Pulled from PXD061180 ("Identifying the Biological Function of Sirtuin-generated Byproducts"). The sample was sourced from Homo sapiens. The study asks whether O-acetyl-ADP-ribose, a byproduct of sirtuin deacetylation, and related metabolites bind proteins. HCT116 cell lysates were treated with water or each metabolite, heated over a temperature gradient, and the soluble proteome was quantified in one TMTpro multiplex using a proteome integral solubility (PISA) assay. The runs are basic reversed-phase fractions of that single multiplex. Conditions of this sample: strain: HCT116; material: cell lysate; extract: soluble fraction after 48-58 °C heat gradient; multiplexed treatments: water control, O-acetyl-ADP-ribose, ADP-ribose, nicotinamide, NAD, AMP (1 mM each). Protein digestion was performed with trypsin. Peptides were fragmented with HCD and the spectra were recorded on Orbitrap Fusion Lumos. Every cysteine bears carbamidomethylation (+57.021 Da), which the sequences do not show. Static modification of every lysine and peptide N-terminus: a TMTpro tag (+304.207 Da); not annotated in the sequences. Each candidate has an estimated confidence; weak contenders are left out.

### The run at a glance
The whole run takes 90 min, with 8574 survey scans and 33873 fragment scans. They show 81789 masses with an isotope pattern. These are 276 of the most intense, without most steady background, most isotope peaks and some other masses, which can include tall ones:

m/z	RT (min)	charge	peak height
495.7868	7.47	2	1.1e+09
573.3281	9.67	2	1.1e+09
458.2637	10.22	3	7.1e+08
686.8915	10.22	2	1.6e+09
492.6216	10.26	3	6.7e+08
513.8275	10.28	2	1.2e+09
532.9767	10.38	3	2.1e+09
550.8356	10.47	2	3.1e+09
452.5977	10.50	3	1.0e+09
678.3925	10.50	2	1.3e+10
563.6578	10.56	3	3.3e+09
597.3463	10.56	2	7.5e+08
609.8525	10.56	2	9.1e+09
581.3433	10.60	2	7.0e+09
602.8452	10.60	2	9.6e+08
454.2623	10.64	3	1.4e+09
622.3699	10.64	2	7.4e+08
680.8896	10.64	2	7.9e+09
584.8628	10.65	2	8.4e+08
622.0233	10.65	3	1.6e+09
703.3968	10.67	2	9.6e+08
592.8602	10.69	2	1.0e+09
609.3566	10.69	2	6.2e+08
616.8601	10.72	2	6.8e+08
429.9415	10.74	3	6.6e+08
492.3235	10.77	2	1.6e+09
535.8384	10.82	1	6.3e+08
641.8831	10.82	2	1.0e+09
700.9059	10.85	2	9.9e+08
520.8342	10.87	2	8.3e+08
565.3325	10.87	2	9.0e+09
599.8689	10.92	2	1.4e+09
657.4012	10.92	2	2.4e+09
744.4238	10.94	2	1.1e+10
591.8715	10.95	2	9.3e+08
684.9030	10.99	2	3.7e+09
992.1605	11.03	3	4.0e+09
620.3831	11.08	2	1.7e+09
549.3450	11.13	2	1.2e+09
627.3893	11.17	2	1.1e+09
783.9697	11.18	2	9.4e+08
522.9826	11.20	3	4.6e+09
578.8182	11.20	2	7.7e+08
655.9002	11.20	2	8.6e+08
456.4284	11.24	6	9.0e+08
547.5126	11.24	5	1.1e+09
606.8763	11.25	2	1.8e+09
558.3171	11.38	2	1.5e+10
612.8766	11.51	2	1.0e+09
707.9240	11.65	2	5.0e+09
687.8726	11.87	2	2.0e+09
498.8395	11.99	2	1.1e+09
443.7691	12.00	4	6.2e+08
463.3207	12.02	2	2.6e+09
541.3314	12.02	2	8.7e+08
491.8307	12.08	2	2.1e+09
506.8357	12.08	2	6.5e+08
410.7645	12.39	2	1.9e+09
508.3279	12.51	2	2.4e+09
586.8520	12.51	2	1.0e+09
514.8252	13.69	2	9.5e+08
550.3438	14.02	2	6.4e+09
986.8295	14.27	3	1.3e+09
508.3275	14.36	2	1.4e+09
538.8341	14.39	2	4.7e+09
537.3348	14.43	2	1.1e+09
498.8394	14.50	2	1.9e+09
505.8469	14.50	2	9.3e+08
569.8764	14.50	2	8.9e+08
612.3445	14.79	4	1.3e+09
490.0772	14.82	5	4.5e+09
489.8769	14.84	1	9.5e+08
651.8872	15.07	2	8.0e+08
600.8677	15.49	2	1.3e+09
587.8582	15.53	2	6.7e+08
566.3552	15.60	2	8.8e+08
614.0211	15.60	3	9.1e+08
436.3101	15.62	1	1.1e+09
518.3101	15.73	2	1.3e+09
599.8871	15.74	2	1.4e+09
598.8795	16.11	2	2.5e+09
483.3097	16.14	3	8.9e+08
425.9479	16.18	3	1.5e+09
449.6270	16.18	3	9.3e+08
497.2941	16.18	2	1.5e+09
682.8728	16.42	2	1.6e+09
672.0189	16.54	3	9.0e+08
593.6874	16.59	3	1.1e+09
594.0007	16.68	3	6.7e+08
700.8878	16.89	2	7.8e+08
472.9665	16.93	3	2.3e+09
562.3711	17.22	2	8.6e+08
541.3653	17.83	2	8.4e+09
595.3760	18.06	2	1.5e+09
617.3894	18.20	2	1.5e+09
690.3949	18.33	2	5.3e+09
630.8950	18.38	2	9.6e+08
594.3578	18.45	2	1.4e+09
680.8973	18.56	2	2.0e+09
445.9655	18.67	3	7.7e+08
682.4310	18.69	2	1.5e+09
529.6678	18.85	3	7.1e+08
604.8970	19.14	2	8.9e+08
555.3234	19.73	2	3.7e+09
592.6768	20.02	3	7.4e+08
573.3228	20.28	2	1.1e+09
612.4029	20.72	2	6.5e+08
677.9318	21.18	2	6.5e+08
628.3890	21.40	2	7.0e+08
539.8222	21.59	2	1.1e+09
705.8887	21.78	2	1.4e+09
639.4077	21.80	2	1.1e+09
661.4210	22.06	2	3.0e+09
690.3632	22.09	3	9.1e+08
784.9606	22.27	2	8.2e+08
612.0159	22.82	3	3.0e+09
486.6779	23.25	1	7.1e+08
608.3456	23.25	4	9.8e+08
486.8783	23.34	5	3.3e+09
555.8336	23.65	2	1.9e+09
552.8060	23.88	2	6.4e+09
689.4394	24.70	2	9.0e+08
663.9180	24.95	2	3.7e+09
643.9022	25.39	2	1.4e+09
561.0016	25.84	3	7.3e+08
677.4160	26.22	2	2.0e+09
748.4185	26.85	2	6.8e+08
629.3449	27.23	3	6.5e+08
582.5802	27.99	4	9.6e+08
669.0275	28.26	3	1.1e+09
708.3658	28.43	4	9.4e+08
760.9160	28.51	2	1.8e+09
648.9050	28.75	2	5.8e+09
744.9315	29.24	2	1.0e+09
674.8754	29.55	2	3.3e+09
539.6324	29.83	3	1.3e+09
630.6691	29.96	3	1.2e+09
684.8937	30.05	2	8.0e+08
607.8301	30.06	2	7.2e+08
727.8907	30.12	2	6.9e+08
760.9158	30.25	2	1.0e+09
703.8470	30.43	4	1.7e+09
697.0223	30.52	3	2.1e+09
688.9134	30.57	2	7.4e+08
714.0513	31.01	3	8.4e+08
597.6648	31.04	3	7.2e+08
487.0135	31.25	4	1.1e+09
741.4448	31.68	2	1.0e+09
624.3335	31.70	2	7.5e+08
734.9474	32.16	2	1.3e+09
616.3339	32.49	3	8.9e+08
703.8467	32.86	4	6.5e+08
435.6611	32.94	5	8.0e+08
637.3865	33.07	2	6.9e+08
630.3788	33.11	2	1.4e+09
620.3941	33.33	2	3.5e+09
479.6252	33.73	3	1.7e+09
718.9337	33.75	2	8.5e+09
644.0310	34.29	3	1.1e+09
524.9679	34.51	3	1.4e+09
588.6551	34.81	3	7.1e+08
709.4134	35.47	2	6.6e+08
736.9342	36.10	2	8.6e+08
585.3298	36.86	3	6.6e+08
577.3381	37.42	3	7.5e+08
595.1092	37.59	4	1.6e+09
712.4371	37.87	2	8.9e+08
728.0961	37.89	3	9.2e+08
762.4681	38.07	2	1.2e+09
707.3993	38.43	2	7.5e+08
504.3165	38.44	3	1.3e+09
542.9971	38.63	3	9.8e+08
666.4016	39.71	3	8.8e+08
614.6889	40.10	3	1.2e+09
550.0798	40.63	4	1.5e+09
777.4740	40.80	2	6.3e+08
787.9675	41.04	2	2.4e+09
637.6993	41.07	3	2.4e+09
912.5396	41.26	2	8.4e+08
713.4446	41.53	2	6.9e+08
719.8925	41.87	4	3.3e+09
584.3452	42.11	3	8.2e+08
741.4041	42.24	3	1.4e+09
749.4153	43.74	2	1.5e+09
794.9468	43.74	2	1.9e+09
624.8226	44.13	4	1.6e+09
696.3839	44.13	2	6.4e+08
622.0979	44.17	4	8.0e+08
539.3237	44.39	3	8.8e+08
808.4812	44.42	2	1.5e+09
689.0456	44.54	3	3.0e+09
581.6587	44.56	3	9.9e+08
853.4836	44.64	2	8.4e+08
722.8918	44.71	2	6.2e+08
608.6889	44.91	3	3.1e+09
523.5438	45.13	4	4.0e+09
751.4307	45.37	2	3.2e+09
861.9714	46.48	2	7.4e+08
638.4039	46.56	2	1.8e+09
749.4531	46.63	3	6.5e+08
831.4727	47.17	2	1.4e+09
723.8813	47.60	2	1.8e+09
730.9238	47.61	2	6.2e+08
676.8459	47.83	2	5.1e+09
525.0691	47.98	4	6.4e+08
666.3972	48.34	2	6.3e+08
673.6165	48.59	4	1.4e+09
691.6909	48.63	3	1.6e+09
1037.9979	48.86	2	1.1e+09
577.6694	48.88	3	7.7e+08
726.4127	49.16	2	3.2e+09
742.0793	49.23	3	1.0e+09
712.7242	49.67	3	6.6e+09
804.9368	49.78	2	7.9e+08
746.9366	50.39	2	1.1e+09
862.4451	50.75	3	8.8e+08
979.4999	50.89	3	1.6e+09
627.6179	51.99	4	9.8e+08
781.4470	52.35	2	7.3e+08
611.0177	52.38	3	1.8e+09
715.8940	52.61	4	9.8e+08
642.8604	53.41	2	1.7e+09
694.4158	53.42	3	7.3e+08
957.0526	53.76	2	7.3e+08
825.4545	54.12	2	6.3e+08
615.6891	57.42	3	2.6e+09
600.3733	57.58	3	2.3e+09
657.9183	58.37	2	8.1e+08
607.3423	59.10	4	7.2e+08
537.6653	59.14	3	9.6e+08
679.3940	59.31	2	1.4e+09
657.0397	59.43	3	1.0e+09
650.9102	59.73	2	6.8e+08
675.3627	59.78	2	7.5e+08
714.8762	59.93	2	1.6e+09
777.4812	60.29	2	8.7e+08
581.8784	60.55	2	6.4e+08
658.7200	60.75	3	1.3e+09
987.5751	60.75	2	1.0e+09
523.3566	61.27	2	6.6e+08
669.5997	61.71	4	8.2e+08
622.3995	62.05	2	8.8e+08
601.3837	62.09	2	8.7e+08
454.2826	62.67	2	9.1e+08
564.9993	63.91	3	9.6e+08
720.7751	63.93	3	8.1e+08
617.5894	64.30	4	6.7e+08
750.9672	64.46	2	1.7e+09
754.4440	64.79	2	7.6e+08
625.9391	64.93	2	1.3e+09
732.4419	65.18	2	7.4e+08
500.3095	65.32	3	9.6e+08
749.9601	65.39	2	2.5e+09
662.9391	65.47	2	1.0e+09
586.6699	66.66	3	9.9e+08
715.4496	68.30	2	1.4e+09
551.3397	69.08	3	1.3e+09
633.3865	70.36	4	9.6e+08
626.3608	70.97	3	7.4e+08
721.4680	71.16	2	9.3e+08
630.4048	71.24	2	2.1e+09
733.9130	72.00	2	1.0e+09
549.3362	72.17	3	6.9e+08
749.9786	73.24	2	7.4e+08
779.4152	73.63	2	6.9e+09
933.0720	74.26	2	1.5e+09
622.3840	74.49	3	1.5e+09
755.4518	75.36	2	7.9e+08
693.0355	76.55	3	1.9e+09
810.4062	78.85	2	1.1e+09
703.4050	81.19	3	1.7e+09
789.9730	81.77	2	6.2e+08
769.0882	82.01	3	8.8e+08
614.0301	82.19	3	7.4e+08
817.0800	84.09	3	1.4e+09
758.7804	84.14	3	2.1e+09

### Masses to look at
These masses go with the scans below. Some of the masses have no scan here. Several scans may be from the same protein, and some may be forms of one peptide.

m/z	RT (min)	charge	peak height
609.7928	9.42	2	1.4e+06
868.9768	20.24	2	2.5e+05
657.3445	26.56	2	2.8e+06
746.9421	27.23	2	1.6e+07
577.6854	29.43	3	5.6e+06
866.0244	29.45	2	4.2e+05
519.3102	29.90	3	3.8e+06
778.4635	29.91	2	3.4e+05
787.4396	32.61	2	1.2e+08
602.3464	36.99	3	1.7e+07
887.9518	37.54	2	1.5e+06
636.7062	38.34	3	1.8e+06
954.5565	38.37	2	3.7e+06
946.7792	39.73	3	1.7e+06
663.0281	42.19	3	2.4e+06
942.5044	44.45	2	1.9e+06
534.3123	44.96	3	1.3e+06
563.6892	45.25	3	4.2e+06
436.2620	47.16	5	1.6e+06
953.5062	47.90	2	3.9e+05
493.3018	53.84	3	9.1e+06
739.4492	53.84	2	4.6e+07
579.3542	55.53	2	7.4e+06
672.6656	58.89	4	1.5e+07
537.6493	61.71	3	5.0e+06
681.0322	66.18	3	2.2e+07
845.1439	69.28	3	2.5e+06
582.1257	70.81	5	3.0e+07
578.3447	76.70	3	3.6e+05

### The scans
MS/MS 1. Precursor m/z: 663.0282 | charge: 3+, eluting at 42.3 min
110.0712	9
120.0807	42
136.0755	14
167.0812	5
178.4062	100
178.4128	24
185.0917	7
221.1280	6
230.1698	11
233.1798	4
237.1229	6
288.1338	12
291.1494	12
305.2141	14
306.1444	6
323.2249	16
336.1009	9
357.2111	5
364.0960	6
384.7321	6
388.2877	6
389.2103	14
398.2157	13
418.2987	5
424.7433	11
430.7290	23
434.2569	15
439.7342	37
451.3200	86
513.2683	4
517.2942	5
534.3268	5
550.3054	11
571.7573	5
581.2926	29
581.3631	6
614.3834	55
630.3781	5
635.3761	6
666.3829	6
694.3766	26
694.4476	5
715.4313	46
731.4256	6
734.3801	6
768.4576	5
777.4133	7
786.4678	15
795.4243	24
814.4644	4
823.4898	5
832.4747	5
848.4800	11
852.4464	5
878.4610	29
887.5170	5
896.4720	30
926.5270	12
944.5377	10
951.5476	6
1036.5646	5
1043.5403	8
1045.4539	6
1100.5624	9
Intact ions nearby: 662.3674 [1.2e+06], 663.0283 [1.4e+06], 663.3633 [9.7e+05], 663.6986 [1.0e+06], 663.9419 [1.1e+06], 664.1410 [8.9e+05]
Top candidate: EM(ox)LTTFGTATYK - high, 99%
Protein: E3 ubiquitin-protein ligase UBR2 (UBR2, Q8IWV8)
Fragment ions: 120.0807 is Imm-F; 136.0755 is Imm-Y; 288.1338 is int TFG-H2O; 305.2141 is tag ion; 306.1444 is int TFG; 384.7321 is y4-H2O²⁺; 434.2569 is b1; 451.3200 is y1; 517.2942 is b2-CH4SO; 581.2926 is b2; 614.3834 is y2; 630.3781 is b3-CH4SO; 666.3829 is a3; 694.3766 is b3; 715.4313 is y3; 731.4256 is b4-CH4SO; 768.4576 is y4-H2O; 777.4133 is y11²⁺; 786.4678 is y4; 795.4243 is b4; 832.4747 is b5-CH4SO; 878.4610 is b5-H2O; 887.5170 is y5; 896.4720 is b5; 926.5270 is y6-H2O; 944.5377 is y6; 1036.5646 is b7-CH4SO; 1043.5403 is b6; 1100.5624 is b7

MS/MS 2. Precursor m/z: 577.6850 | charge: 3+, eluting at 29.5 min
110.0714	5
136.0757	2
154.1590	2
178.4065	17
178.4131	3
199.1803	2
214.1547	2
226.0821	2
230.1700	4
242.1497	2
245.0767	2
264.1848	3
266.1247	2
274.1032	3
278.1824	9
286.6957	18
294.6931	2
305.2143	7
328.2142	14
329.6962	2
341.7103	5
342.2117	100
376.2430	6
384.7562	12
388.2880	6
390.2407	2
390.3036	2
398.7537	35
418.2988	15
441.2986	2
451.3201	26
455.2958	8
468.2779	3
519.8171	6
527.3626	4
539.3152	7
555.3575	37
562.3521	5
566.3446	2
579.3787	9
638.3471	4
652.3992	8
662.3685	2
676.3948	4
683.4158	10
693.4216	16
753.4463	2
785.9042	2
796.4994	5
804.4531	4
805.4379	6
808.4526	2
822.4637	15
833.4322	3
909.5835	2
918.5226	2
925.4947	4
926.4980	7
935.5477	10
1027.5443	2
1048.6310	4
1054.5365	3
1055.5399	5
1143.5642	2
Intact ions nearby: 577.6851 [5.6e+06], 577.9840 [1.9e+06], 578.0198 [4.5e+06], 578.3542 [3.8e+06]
Top candidate: LHQLLENQK - high, 99%
Protein: Uveal autoantigen with coiled-coil domains and ankyrin repeats (UACA, Q9BZF9)
Fragment ions: 110.0714 is Imm-H; 214.1547 is int QL-CO; 242.1497 is int QL; 266.1247 is int HQ; 278.1824 is b2²⁺; 305.2143 is tag ion; 342.2117 is b3²⁺; 390.2407 is b4-NH3²⁺; 390.3036 is a1; 398.7537 is b4²⁺; 418.2988 is b1; 451.3201 is y1; 455.2958 is b5²⁺; 468.2779 is y5²⁺; 519.8171 is b6²⁺; 527.3626 is a2; 555.3575 is b2; 562.3521 is y2-NH3; 579.3787 is y2; 676.3948 is y3-NH3; 683.4158 is b3; 693.4216 is y3; 796.4994 is b4; 804.4531 is y4-H2O; 805.4379 is y4-NH3; 822.4637 is y4; 909.5835 is b5; 918.5226 is y5-NH3; 935.5477 is y5; 1048.6310 is y6

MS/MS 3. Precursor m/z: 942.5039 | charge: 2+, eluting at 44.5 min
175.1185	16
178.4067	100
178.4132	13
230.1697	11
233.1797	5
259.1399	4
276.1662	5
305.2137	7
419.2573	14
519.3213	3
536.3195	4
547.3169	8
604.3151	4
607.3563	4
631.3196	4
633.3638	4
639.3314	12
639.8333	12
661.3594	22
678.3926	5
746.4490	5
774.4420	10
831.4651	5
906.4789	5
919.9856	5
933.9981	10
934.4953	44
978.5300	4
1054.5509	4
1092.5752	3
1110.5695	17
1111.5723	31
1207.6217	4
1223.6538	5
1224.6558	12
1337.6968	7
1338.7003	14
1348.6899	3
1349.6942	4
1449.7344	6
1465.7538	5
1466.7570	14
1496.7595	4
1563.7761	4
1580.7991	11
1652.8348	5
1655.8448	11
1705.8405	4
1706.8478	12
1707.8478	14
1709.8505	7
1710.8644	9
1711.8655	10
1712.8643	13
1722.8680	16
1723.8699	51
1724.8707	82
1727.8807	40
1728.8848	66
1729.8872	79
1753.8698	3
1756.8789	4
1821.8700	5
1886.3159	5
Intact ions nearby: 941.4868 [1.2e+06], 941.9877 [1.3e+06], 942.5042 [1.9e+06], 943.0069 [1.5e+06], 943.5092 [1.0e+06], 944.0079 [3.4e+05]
Top candidate: NQNIGFNNAAFITR - high, 99%
Protein: GDP-Man:Man(3)GlcNAc(2)-PP-Dol alpha-1,2-mannosyltransferase (ALG11, Q2TAA5)
Fragment ions: 175.1185 is y1; 259.1399 is y2-NH3; 276.1662 is y2; 305.2137 is tag ion; 419.2573 is b1; 519.3213 is a2; 536.3195 is y4; 547.3169 is b2; 607.3563 is y5; 633.3638 is a3; 661.3594 is b3; 678.3926 is y6; 746.4490 is a4; 774.4420 is b4; 831.4651 is b5; 906.4789 is y8; 933.9981 is precursor-NH3²⁺; 978.5300 is b6; 1092.5752 is b7; 1110.5695 is y10; 1223.6538 is y11; 1337.6968 is y12; 1348.6899 is b10; 1349.6942 is b10 13C; 1465.7538 is y13

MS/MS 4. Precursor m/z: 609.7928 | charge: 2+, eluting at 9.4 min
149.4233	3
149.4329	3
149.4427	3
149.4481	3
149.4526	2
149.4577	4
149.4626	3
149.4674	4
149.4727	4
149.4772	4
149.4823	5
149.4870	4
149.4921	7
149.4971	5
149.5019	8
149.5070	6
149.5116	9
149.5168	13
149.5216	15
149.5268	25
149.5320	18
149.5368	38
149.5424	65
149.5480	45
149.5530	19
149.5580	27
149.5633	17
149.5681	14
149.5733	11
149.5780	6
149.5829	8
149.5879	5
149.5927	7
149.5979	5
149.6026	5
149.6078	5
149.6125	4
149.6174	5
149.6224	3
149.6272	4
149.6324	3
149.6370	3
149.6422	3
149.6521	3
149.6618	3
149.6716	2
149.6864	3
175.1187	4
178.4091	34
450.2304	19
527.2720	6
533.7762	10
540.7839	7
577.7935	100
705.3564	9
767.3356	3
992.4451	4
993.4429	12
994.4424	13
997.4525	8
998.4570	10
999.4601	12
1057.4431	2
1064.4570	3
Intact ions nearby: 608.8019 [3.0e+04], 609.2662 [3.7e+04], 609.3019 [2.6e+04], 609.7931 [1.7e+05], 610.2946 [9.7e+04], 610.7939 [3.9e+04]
Top candidate: M(ox)MADSTSR - low, 45%
Protein: V-type proton ATPase catalytic subunit A (ATP6V1A, P38606), if the peptide is right
Fragment ions: 175.1187 is y1; 450.2304 is y4; 577.7935 is precursor-CH4SO²⁺; 705.3564 is b4-CH4SO; 767.3356 is y7

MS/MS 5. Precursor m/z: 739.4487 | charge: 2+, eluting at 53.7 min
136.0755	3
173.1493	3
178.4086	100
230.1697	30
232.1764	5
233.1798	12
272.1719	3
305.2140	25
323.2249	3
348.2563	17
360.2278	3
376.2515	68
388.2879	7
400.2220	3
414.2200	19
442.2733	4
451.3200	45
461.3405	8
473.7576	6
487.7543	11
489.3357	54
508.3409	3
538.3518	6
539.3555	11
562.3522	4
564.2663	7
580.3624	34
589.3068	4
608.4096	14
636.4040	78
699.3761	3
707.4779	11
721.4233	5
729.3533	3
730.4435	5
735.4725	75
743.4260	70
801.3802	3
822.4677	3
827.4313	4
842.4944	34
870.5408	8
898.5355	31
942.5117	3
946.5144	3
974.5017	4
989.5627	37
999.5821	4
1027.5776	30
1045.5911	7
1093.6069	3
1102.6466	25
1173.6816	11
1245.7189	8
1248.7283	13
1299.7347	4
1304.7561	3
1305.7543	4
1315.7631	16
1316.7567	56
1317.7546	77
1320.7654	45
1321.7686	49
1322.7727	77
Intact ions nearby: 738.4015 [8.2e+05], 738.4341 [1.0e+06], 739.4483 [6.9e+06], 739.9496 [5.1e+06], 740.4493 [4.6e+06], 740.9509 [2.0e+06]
Top candidate: ALFVYEK - high, 99%
Protein: E3 ubiquitin-protein ligase RNF167 (RNF167, Q9H6Y7)
Fragment ions: 136.0755 is Imm-Y; 305.2140 is tag ion; 348.2563 is a1; 360.2278 is int LFV; 376.2515 is b1; 451.3200 is y1; 461.3405 is a2; 489.3357 is b2; 562.3522 is y2-H2O; 580.3624 is y2; 608.4096 is a3; 636.4040 is b3; 707.4779 is a4; 730.4435 is precursor-H2O²⁺; 735.4725 is b4; 743.4260 is y3; 842.4944 is y4; 870.5408 is a5; 898.5355 is b5; 989.5627 is y5; 999.5821 is a6; 1027.5776 is b6; 1102.6466 is y6

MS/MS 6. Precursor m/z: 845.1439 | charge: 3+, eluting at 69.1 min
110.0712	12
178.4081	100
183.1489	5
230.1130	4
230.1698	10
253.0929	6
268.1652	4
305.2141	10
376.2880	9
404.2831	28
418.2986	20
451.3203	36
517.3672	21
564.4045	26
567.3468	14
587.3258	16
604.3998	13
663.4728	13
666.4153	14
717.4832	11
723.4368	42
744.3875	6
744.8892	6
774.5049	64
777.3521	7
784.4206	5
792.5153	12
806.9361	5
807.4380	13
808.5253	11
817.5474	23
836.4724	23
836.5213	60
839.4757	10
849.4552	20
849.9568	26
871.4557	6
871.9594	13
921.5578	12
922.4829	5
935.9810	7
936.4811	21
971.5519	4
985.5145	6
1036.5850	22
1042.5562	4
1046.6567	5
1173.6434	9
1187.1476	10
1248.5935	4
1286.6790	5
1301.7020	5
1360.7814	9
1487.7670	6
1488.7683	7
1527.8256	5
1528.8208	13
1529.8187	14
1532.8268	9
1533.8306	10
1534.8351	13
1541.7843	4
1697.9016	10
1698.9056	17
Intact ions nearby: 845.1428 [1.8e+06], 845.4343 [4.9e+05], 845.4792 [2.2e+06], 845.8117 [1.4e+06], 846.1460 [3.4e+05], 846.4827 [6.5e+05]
Top candidate: VYVGIPIGEGAHDEEVLK - high, 99%
Protein: Lysine-specific demethylase 3B (KDM3B, Q7LBC6)
Fragment ions: 110.0712 is Imm-H; 253.0929 is int HD; 268.1652 is int GIP; 305.2141 is tag ion; 376.2880 is a1; 404.2831 is b1; 451.3203 is y1; 564.4045 is y2; 567.3468 is b2; 587.3258 is y7²⁺; 663.4728 is y3; 666.4153 is b3; 723.4368 is b4; 744.3875 is y11²⁺; 744.8892 is y11²⁺ 13C; 774.5049 is y4-H2O; 792.5153 is y4; 806.9361 is b13²⁺; 808.5253 is a5; 836.5213 is b5; 839.4757 is precursor-NH3³⁺; 849.4552 is y13²⁺; 849.9568 is y13²⁺ 13C; 871.4557 is b14²⁺; 921.5578 is y5; 935.9810 is b15²⁺; 985.5145 is b16²⁺; 1036.5850 is y6; 1046.6567 is b7; 1173.6434 is y7; 1301.7020 is y9; 1360.7814 is b11; 1487.7670 is y11; 1488.7683 is y11 13C; 1697.9016 is y13; 1698.9056 is y13 13C

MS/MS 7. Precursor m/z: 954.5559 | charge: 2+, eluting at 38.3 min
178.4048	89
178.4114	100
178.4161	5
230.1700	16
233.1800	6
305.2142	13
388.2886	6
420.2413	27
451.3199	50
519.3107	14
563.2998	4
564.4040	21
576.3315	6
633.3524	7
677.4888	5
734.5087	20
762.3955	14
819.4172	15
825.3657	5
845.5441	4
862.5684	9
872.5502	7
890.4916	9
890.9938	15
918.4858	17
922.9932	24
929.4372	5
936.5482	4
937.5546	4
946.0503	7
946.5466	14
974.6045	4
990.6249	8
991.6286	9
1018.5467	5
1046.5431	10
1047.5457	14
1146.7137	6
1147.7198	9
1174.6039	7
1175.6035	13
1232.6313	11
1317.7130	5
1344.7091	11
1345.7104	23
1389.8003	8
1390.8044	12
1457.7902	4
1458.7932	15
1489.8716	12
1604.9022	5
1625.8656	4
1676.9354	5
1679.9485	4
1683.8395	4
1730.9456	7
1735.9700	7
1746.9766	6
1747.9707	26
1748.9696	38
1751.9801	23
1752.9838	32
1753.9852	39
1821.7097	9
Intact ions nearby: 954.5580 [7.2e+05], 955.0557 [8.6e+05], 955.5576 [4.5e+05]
Top candidate: DVGGEGVQQGLLK - high, 99%
Protein: ATP-dependent clpX-like chaperone, mitochondrial (CLPX, O76031)
Fragment ions: 305.2142 is tag ion; 420.2413 is b1; 451.3199 is y1; 519.3107 is b2; 564.4040 is y2; 576.3315 is b3; 633.3524 is b4; 677.4888 is y3; 734.5087 is y4; 762.3955 is b5; 819.4172 is b6; 845.5441 is y5-NH3; 862.5684 is y5; 890.4916 is a7; 918.4858 is b7; 946.0503 is precursor-NH3²⁺; 946.5466 is precursor-NH3²⁺ 13C; 990.6249 is y6; 991.6286 is y6 13C; 1018.5467 is a8; 1046.5431 is b8; 1146.7137 is y8; 1174.6039 is b9; 1344.7091 is b11; 1389.8003 is y11; 1390.8044 is y11 13C; 1457.7902 is b12

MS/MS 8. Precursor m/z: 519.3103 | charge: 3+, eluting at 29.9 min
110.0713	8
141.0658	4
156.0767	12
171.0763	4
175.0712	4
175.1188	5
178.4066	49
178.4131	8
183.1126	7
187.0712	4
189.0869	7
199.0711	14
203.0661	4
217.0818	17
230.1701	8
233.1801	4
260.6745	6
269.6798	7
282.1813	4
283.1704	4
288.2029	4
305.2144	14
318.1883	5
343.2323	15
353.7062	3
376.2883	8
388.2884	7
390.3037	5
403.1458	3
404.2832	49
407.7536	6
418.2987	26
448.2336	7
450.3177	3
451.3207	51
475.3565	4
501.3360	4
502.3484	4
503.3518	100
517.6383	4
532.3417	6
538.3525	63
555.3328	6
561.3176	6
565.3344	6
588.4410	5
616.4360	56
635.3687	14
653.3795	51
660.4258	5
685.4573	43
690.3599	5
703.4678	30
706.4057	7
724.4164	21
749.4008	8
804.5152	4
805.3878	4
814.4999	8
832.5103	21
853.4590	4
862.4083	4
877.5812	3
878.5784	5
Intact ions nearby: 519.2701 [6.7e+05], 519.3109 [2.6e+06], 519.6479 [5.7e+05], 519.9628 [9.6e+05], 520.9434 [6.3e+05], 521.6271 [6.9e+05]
Top candidate: VVLSEADSK - high, 99%
Protein: ATP-dependent clpX-like chaperone, mitochondrial (CLPX, O76031)
Fragment ions: 175.0712 is int DS-CO; 187.0712 is int AD; 189.0869 is int SE-CO; 199.0711 is int SE-H2O; 203.0661 is int DS; 217.0818 is int SE; 260.6745 is y2-H2O²⁺; 269.6798 is y2²⁺; 305.2144 is tag ion; 318.1883 is y3-H2O²⁺; 353.7062 is y4-H2O²⁺; 376.2883 is a1; 403.1458 is int SEAD; 404.2832 is b1; 451.3207 is y1; 475.3565 is a2; 503.3518 is b2; 538.3525 is y2; 588.4410 is a3; 616.4360 is b3; 635.3687 is y3-H2O; 653.3795 is y3; 685.4573 is b4-H2O; 703.4678 is b4; 706.4057 is y4-H2O; 724.4164 is y4; 804.5152 is a5; 814.4999 is b5-H2O; 832.5103 is b5; 853.4590 is y5

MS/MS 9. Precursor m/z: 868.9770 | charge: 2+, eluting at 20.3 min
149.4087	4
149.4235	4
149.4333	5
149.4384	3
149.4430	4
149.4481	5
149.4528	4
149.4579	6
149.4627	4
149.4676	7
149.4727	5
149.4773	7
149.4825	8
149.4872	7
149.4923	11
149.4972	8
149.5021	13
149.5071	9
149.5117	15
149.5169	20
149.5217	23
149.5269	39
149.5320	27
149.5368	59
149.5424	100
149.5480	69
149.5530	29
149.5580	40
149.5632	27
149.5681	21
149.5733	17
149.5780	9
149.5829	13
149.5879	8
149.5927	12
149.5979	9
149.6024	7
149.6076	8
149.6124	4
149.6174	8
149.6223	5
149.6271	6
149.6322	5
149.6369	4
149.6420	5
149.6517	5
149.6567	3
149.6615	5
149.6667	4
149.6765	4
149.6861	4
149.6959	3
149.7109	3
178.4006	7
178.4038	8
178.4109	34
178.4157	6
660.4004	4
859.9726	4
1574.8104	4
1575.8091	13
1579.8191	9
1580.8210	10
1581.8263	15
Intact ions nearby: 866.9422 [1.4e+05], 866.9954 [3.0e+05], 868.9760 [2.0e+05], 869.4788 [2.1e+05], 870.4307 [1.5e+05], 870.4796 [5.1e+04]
Top candidate: GGGALVENTTTGISR - low, 60%
Protein: N-acetyltaurine hydrolase (PTER, Q96BW5), if the peptide is right
Fragment ions: 660.4004 is b5; 859.9726 is precursor-H2O²⁺

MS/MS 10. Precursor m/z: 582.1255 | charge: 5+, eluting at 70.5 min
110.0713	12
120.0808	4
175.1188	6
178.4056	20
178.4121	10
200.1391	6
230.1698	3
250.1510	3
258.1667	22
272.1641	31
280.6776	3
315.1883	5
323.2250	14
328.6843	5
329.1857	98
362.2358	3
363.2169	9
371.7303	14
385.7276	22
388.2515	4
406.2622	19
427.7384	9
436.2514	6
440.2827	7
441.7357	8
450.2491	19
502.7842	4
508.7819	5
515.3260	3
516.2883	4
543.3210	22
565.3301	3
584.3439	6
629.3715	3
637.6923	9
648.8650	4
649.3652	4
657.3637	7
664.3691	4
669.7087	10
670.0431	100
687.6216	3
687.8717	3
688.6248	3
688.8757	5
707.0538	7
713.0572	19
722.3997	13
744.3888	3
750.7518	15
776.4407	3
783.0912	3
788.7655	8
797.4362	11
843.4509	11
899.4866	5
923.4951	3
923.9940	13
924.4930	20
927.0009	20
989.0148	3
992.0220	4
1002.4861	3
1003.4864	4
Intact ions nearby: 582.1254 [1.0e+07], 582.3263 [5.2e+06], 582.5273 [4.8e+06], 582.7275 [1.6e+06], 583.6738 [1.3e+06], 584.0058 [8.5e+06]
Top candidate: no reliable match

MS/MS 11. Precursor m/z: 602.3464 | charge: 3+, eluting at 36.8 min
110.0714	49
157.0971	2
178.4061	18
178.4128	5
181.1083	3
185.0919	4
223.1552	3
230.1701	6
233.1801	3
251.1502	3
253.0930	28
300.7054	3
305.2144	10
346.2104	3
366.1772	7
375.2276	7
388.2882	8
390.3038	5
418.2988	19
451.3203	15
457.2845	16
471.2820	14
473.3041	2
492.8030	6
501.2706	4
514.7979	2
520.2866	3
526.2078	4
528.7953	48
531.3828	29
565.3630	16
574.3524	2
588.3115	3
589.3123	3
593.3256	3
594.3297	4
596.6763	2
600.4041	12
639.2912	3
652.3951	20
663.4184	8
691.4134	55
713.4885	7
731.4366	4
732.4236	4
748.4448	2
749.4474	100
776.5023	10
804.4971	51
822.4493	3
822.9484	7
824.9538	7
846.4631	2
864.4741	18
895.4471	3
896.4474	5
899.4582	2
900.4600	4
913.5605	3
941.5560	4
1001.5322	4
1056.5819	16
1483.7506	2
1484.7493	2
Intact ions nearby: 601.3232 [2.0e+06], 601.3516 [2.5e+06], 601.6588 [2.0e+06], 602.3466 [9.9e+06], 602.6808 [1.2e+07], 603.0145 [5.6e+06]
Top candidate: LLCLHDPSNK - high, 99%
Protein: Lysine-specific demethylase 3B (KDM3B, Q7LBC6)
Fragment ions: 110.0714 is Imm-H; 157.0971 is int PS-CO; 185.0919 is int PS; 223.1552 is int LH-CO; 251.1502 is int LH; 253.0930 is int HD; 305.2144 is tag ion; 366.1772 is int LHD; 375.2276 is y4²⁺; 390.3038 is a1; 418.2988 is b1; 451.3203 is y1; 471.2820 is b5²⁺; 501.2706 is y6²⁺; 526.2078 is int CLHD; 528.7953 is b6²⁺; 531.3828 is b2; 565.3630 is y2; 596.6763 is precursor-NH3³⁺; 652.3951 is y3; 663.4184 is a3; 691.4134 is b3; 731.4366 is y4-H2O; 732.4236 is y4-NH3; 749.4474 is y4; 776.5023 is a4; 804.4971 is b4; 846.4631 is y5-H2O; 864.4741 is y5; 913.5605 is a5; 941.5560 is b5; 1001.5322 is y6; 1056.5819 is b6

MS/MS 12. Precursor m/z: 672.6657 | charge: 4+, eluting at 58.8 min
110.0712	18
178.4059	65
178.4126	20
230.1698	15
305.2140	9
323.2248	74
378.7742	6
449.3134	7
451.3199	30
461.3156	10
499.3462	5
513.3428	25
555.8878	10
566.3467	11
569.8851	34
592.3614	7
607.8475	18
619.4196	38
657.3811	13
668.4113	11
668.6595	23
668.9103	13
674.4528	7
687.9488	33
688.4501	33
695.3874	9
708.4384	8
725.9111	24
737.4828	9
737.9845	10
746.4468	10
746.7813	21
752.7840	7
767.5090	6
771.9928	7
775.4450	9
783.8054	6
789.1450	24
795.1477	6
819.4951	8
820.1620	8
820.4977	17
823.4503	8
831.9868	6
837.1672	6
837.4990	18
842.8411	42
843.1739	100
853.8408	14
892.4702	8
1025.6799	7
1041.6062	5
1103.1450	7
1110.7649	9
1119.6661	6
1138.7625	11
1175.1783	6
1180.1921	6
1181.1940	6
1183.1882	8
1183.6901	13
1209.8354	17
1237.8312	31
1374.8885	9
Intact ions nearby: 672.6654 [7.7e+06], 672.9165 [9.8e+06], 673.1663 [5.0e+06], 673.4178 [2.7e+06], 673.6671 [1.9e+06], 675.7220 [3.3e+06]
Top candidate: no peptide assigned

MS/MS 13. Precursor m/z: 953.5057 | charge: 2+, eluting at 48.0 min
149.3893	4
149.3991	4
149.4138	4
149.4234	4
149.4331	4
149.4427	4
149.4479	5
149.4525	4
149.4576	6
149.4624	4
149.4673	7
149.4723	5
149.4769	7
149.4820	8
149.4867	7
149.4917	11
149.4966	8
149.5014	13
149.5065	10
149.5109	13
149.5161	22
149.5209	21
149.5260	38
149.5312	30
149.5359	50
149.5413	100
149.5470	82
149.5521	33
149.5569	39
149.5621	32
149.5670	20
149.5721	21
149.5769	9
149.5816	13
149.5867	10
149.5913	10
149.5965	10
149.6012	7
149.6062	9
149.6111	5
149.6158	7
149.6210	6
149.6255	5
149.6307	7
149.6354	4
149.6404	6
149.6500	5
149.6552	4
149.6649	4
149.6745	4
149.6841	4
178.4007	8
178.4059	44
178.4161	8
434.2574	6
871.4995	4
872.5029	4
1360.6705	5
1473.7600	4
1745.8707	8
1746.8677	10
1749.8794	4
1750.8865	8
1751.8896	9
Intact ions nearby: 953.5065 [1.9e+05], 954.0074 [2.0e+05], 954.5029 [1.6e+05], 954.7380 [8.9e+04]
Top candidate: EIGVGCDLLPSQTGR - low, 60%
Protein: Myocardial zonula adherens protein (MYZAP, P0CAP1), if the peptide is right
Fragment ions: 434.2574 is b1; 871.4995 is y8; 872.5029 is y8 13C

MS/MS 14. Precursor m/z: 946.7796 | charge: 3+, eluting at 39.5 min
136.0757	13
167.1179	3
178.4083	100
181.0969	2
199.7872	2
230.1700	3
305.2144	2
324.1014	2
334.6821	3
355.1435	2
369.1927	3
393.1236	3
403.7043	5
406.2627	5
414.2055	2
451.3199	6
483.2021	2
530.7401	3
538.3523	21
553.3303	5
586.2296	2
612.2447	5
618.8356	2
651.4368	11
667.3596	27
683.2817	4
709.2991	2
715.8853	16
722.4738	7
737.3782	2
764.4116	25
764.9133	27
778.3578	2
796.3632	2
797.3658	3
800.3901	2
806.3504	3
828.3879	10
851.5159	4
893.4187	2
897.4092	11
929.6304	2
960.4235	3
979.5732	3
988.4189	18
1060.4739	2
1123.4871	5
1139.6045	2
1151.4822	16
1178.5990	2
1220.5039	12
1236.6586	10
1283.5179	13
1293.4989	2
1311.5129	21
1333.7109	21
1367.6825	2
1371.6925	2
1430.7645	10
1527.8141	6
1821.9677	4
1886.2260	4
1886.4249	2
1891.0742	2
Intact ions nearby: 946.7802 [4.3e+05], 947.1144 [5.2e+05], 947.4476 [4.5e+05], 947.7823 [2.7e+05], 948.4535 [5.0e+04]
Top candidate: TFDCCYCPPPPCQEAISK - high, 99%
Protein: N-acetyltaurine hydrolase (PTER, Q96BW5)
Fragment ions: 136.0757 is Imm-Y; 305.2144 is tag ion; 324.1014 is int CY; 355.1435 is int CPP; 406.2627 is b1; 451.3199 is y1; 483.2021 is int PPCQ; 538.3523 is y2; 553.3303 is b2; 586.2296 is int PCQEA; 612.2447 is int PPCQE; 618.8356 is y8²⁺; 651.4368 is y3; 667.3596 is y9²⁺; 683.2817 is int PPCQEA; 709.2991 is int PPPCQE; 715.8853 is y10²⁺; 722.4738 is y4; 764.4116 is y11²⁺; 764.9133 is y11²⁺ 13C; 800.3901 is a4; 828.3879 is b4; 851.5159 is y5; 960.4235 is a5; 979.5732 is y6; 988.4189 is b5; 1123.4871 is a6; 1139.6045 is y7; 1151.4822 is b6; 1236.6586 is y8; 1283.5179 is a7; 1293.4989 is b7-H2O; 1311.5129 is b7; 1333.7109 is y9; 1430.7645 is y10; 1527.8141 is y11

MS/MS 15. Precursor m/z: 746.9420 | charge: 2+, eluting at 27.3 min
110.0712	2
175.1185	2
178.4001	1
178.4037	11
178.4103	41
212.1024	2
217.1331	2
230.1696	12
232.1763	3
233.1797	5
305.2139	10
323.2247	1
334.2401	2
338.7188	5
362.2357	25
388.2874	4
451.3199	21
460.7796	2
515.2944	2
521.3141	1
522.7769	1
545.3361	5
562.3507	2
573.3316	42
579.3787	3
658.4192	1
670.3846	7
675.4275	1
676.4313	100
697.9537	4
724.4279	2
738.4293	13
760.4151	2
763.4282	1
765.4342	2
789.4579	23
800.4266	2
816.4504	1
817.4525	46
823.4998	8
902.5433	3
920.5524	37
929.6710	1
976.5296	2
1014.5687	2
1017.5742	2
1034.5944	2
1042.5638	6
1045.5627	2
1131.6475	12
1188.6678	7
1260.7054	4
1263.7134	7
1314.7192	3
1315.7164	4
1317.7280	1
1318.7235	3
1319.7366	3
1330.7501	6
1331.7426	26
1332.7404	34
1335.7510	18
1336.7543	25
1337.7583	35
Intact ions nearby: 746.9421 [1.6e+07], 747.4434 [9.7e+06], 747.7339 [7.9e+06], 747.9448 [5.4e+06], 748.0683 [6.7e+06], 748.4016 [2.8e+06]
Top candidate: GPNPFPQK - high, 99%
Protein: E3 ubiquitin-protein ligase UBR2 (UBR2, Q8IWV8)
Fragment ions: 212.1024 is int PN; 305.2139 is tag ion; 334.2401 is a1; 362.2357 is b1; 451.3199 is y1; 460.7796 is y5²⁺; 545.3361 is a3; 562.3507 is y2-NH3; 573.3316 is b3; 579.3787 is y2; 658.4192 is y3-H2O; 670.3846 is b4; 676.4313 is y3; 738.4293 is precursor-NH3²⁺; 789.4579 is a5; 800.4266 is b5-NH3; 817.4525 is b5; 823.4998 is y4; 920.5524 is y5; 1014.5687 is a7; 1017.5742 is y6-NH3; 1034.5944 is y6; 1042.5638 is b7; 1131.6475 is y7

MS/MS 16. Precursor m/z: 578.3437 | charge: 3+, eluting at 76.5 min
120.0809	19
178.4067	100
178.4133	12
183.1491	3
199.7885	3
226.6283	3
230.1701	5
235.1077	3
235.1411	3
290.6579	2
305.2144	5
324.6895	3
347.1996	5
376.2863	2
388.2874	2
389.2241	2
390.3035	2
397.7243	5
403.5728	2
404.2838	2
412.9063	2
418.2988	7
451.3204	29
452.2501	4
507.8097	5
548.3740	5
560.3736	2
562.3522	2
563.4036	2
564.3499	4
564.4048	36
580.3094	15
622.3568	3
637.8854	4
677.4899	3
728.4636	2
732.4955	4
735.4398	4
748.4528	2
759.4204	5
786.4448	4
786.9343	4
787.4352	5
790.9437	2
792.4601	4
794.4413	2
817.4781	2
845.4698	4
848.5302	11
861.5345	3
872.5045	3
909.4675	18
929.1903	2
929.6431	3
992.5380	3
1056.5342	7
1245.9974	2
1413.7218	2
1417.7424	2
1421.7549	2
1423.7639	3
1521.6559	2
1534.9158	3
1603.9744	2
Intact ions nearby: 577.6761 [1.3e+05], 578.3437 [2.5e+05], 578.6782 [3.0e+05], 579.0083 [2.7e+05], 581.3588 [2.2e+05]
Top candidate: M(ox)QLTDFILK - high, 99%
Protein: Large ribosomal subunit protein eL14 (RPL14, P50914)
Fragment ions: 120.0809 is Imm-F; 305.2144 is tag ion; 451.3204 is y1; 452.2501 is b1; 564.4048 is y2; 580.3094 is b2; 677.4899 is y3; 794.4413 is b4; 845.4698 is b5-CH4SO; 909.4675 is b5; 992.5380 is b6-CH4SO; 1056.5342 is b6

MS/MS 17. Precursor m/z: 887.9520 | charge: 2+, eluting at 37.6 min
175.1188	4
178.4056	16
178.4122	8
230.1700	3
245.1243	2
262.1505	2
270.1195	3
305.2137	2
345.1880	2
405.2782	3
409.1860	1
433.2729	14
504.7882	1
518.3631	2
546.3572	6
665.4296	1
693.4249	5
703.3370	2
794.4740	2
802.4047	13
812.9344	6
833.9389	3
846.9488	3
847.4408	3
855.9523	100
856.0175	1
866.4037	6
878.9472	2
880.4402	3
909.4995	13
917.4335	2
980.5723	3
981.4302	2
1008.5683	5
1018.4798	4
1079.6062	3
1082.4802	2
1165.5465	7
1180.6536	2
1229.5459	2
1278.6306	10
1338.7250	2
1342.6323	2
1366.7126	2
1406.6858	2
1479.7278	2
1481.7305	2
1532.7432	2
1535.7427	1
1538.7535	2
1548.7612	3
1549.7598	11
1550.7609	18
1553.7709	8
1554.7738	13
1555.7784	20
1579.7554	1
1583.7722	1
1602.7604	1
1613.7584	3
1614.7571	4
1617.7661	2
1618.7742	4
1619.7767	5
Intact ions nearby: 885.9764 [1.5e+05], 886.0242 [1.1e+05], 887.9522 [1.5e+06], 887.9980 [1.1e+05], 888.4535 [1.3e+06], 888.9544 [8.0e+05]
Top candidate: QLFTDVATGEM(ox)SR - high, 99%
Protein: Tetratricopeptide repeat protein 27 (TTC27, Q6P3X3)
Fragment ions: 175.1188 is y1; 245.1243 is y2-NH3; 262.1505 is y2; 305.2137 is tag ion; 345.1880 is y3-CH4SO; 405.2782 is a1; 409.1860 is y3; 433.2729 is b1; 518.3631 is a2; 546.3572 is b2; 665.4296 is a3; 693.4249 is b3; 703.3370 is y7-CH4SO; 794.4740 is b4; 802.4047 is y8-CH4SO; 855.9523 is precursor-CH4SO²⁺; 866.4037 is y8; 878.9472 is precursor-H2O²⁺; 909.4995 is b5; 917.4335 is y9-CH4SO; 980.5723 is a6; 981.4302 is y9; 1008.5683 is b6; 1018.4798 is y10-CH4SO; 1079.6062 is b7; 1082.4802 is y10; 1165.5465 is y11-CH4SO; 1180.6536 is b8; 1229.5459 is y11; 1278.6306 is y12-CH4SO; 1338.7250 is a10; 1342.6323 is y12; 1366.7126 is b10

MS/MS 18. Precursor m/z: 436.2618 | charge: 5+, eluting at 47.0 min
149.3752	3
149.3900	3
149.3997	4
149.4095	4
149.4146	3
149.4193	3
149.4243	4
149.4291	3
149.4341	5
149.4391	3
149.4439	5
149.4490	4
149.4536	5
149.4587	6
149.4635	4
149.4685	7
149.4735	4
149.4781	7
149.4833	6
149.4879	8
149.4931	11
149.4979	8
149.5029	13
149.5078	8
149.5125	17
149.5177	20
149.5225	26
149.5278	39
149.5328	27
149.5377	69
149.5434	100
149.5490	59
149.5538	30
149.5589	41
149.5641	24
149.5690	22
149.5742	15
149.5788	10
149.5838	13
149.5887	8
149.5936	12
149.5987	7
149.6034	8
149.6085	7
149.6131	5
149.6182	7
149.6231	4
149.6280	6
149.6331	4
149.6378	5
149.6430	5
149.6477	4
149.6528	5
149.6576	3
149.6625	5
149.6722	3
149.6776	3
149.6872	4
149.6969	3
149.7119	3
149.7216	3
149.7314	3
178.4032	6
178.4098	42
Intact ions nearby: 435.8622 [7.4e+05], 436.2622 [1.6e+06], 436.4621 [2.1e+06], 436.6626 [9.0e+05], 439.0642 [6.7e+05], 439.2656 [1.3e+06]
Top candidate: unidentified

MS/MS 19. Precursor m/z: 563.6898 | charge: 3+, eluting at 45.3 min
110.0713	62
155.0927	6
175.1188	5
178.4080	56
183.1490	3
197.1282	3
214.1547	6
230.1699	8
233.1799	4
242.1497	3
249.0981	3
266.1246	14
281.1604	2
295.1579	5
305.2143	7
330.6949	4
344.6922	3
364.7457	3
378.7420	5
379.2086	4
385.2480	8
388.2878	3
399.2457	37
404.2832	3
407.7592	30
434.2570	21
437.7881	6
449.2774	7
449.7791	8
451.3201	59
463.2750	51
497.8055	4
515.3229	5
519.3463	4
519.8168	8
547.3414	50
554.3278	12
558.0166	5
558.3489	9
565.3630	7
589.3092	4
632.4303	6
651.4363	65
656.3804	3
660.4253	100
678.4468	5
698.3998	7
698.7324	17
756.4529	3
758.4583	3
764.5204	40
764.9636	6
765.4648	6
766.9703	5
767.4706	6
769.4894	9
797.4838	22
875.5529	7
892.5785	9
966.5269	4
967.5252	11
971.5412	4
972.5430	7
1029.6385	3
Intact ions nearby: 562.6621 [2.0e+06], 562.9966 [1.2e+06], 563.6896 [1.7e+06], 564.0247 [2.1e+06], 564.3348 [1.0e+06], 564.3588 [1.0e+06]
Top candidate: EIIHQLSIK - high, 99%
Protein: E3 ubiquitin-protein ligase UBR2 (UBR2, Q8IWV8)
Fragment ions: 110.0713 is Imm-H; 214.1547 is int QL-CO; 242.1497 is int QL; 266.1246 is int HQ; 305.2143 is tag ion; 379.2086 is int IHQ; 399.2457 is b4²⁺; 434.2570 is b1; 437.7881 is y5-H2O²⁺; 451.3201 is y1; 463.2750 is b5²⁺; 515.3229 is y6²⁺; 519.3463 is a2; 519.8168 is b6²⁺; 547.3414 is b2; 554.3278 is b7-H2O²⁺; 558.0166 is precursor-NH3³⁺; 558.3489 is precursor-NH3³⁺ 13C; 632.4303 is a3; 651.4363 is y3; 660.4253 is b3; 764.5204 is y4; 769.4894 is a4; 797.4838 is b4; 875.5529 is y5-NH3; 892.5785 is y5; 1029.6385 is y6

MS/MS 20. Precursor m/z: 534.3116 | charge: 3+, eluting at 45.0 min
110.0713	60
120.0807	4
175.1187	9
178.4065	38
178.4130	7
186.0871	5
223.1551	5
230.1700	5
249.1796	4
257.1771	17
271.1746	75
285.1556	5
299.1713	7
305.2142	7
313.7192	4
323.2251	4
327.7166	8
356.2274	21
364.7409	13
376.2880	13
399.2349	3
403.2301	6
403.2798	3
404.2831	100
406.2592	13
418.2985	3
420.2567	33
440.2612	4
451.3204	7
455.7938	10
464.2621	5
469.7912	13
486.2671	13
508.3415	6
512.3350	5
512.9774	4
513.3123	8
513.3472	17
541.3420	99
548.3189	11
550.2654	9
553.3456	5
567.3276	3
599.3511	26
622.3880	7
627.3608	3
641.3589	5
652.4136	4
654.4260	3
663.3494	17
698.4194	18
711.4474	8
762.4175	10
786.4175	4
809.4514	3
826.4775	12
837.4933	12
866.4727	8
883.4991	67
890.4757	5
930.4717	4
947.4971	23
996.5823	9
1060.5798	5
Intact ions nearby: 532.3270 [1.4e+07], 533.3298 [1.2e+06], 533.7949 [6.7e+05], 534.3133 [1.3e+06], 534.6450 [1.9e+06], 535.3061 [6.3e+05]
Top candidate: VHIGQVIM(ox)S(fo)IR - medium, 70%
Protein: Ribosomal protein uL16-like (RPL10L, Q96L21) (or a close relative), if the peptide is right
Fragment ions: 110.0713 is Imm-H; 175.1187 is y1; 186.0871 is int GQ; 271.1746 is b2²⁺; 285.1556 is int GQV; 299.1713 is int IGQ; 305.2142 is tag ion; 327.7166 is b3²⁺; 356.2274 is b4²⁺; 376.2880 is a1; 403.2301 is y3; 404.2831 is b1; 420.2567 is b5²⁺; 469.7912 is b6²⁺; 486.2671 is y4-CH4SO; 512.9774 is precursor-CH4SO³⁺; 513.3472 is a2; 541.3420 is b2; 550.2654 is y4; 599.3511 is y5-CH4SO; 654.4260 is b3; 663.3494 is y5; 698.4194 is y6-CH4SO; 711.4474 is b4; 762.4175 is y6; 826.4775 is y7-CH4SO; 883.4991 is y8-CH4SO; 890.4757 is y7; 930.4717 is y8-NH3; 947.4971 is y8; 996.5823 is y9-CH4SO; 1060.5798 is y9

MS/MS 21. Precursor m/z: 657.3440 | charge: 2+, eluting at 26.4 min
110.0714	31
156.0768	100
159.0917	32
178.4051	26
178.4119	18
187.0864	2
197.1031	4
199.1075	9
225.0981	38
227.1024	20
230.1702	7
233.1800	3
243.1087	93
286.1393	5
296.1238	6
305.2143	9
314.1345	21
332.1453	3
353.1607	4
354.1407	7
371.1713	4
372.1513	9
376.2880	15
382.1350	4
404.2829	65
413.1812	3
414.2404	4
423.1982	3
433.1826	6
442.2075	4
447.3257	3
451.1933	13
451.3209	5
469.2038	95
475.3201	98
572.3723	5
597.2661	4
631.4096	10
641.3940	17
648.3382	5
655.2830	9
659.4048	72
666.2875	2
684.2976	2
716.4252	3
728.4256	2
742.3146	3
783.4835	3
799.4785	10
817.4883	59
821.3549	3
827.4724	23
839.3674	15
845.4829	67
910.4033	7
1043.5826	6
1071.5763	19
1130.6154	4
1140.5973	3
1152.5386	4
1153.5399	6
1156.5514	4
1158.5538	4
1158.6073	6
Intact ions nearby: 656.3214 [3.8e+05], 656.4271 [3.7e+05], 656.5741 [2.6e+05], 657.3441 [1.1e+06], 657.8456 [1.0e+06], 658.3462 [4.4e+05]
Top candidate: VAPSWPESH - high, 99%
Protein: Lysine-specific demethylase 3B (KDM3B, Q7LBC6)
Fragment ions: 110.0714 is Imm-H; 156.0768 is y1; 159.0917 is Imm-W; 199.1075 is int PE-CO; 225.0981 is y2-H2O; 227.1024 is int PE; 243.1087 is y2; 296.1238 is int PES-H2O; 305.2143 is tag ion; 314.1345 is int PES; 353.1607 is int PSW-H2O; 354.1407 is y3-H2O; 371.1713 is int PSW; 372.1513 is y3; 376.2880 is a1; 404.2829 is b1; 413.1812 is int WPE; 442.2075 is int APSW; 447.3257 is a2; 451.1933 is y4-H2O; 469.2038 is y4; 475.3201 is b2; 572.3723 is b3; 597.2661 is int PSWPE; 631.4096 is a4; 641.3940 is b4-H2O; 648.3382 is precursor-H2O²⁺; 655.2830 is y5; 659.4048 is b4; 684.2976 is int PSWPES; 742.3146 is y6; 817.4883 is a5; 821.3549 is y7-H2O; 827.4724 is b5-H2O; 839.3674 is y7; 845.4829 is b5; 910.4033 is y8; 1043.5826 is a7; 1071.5763 is b7; 1130.6154 is a8; 1140.5973 is b8-H2O; 1158.6073 is b8

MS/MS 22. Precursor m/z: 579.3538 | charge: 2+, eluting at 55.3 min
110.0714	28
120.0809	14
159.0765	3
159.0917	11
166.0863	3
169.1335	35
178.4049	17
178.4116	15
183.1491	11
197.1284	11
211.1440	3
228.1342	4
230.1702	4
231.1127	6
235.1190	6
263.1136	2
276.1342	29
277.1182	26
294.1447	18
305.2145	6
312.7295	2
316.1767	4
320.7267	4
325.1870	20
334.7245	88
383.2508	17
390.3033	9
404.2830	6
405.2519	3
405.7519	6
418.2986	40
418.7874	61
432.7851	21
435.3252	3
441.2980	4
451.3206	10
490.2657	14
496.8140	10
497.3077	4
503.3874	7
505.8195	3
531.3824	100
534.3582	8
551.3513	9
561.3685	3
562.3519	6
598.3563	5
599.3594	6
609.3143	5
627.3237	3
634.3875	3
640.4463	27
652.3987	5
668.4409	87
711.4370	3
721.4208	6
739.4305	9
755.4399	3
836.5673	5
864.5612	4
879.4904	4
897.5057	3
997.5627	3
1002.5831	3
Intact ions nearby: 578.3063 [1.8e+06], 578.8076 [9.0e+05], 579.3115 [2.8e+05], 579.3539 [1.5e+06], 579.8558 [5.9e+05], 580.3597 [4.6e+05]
Top candidate: LIHPVQF - high, 98%
Protein: GDP-Man:Man(3)GlcNAc(2)-PP-Dol alpha-1,2-mannosyltransferase (ALG11, Q2TAA5)
Fragment ions: 110.0714 is Imm-H; 120.0809 is Imm-F; 166.0863 is y1; 169.1335 is int PV-CO; 197.1284 is int PV; 228.1342 is int VQ; 235.1190 is int HP; 276.1342 is y2-H2O; 277.1182 is y2-NH3; 294.1447 is y2; 305.2145 is tag ion; 325.1870 is int PVQ; 383.2508 is b4²⁺; 390.3033 is a1; 418.2986 is b1; 432.7851 is b5²⁺; 490.2657 is y4; 496.8140 is b6²⁺; 503.3874 is a2; 531.3824 is b2; 627.3237 is y5; 640.4463 is a3; 668.4409 is b3; 836.5673 is a5; 864.5612 is b5

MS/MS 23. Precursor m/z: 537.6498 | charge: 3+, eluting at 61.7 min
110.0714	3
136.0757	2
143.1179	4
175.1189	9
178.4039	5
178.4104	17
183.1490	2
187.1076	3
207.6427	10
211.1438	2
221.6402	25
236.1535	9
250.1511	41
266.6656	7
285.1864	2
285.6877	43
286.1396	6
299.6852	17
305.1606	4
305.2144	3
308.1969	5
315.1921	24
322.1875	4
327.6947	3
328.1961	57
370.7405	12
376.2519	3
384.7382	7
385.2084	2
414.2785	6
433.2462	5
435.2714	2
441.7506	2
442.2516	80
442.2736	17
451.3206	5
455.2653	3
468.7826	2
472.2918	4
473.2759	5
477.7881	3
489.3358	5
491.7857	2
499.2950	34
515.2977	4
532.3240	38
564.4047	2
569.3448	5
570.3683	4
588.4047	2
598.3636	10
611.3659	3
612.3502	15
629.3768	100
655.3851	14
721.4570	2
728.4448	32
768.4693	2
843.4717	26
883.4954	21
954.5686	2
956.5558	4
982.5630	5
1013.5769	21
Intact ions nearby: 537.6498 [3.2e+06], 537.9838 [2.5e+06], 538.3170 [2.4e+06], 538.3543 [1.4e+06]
Top candidate: HGVGLDVPPIFR - high, 99%
Protein: Schlafen family member 5 (SLFN5, Q08AF3)
Fragment ions: 110.0714 is Imm-H; 175.1189 is y1; 183.1490 is int PI-CO; 211.1438 is int PI; 221.6402 is b1²⁺; 250.1511 is b2²⁺; 266.6656 is y4²⁺; 286.1396 is int GLD; 299.6852 is b3²⁺; 305.1606 is y2-NH3; 305.2144 is tag ion; 308.1969 is int PPI; 315.1921 is y5²⁺; 322.1875 is y2; 328.1961 is b4²⁺; 384.7382 is b5²⁺; 385.2084 is int VGLD; 414.2785 is a1; 433.2462 is b6-H2O²⁺; 435.2714 is y3; 442.2516 is b6²⁺; 442.2736 is b1; 455.2653 is int PPIF; 491.7857 is b7²⁺; 499.2950 is b2; 515.2977 is y4-NH3; 532.3240 is y4; 570.3683 is a3; 598.3636 is b3; 612.3502 is y5-NH3; 629.3768 is y5; 655.3851 is b4; 728.4448 is y6; 768.4693 is b5; 843.4717 is y7; 883.4954 is b6; 954.5686 is a7; 956.5558 is y8; 982.5630 is b7; 1013.5769 is y9

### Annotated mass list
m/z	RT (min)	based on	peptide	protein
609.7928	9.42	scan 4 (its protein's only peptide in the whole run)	M(ox)MADSTSR (only a guess)	ATP6V1A, if the peptide is right (rests on one peptide)
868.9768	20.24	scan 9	GGGALVENTTTGISR (uncertain)	PTER, if the peptide is right
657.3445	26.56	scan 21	VAPSWPESH	KDM3B
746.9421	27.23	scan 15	GPNPFPQK	UBR2
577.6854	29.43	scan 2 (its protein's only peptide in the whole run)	LHQLLENQK	UACA (rests on one peptide)
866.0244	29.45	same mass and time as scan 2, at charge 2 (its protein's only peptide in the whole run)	LHQLLENQK	UACA (rests on one peptide)
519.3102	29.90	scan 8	VVLSEADSK	CLPX
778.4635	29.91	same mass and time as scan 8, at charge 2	VVLSEADSK	CLPX
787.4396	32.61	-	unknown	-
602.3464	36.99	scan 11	LLCLHDPSNK	KDM3B
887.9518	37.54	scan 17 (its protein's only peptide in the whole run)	QLFTDVATGEM(ox)SR	TTC27 (rests on one peptide)
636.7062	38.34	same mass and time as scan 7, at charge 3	DVGGEGVQQGLLK	CLPX
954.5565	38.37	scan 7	DVGGEGVQQGLLK	CLPX
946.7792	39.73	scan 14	TFDCCYCPPPPCQEAISK	PTER
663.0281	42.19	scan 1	EM(ox)LTTFGTATYK	UBR2
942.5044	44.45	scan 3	NQNIGFNNAAFITR	ALG11
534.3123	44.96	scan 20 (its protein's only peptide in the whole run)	VHIGQVIM(ox)S(fo)IR (uncertain)	RPL10L (or a close relative), if the peptide is right (rests on one peptide)
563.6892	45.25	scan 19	EIIHQLSIK	UBR2
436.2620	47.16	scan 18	unknown	-
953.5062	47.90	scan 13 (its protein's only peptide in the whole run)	EIGVGCDLLPSQTGR (uncertain)	MYZAP, if the peptide is right (rests on one peptide)
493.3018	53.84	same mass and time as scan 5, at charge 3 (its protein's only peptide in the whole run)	ALFVYEK	RNF167 (rests on one peptide)
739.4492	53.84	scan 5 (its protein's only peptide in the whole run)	ALFVYEK	RNF167 (rests on one peptide)
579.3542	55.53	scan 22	LIHPVQF	ALG11
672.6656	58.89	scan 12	unknown	-
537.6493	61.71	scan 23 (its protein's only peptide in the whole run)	HGVGLDVPPIFR	SLFN5 (rests on one peptide)
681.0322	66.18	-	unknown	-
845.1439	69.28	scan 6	VYVGIPIGEGAHDEEVLK	KDM3B
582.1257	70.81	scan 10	unknown	-
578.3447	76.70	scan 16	M(ox)QLTDFILK	RPL14

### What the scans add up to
- Scans 1, 15 and 19: 3 peptides of E3 ubiquitin-protein ligase UBR2 (UBR2, Q8IWV8). These scans cover residues 53-60, 781-789 and 1303-1314 of its 1755 residues.
- Scans 3 and 22: 2 peptides of GDP-Man:Man(3)GlcNAc(2)-PP-Dol alpha-1,2-mannosyltransferase (ALG11, Q2TAA5). These scans cover residues 124-130 and 212-225 of its 492 residues.
- Scans 6, 11 and 21: 3 peptides of Lysine-specific demethylase 3B (KDM3B, Q7LBC6). These scans cover residues 670-678, 1390-1399 and 1571-1588 of its 1761 residues.
- Scans 7 and 8: 2 peptides of ATP-dependent clpX-like chaperone, mitochondrial (CLPX, O76031). These scans cover residues 135-143 and 374-386 of its 633 residues.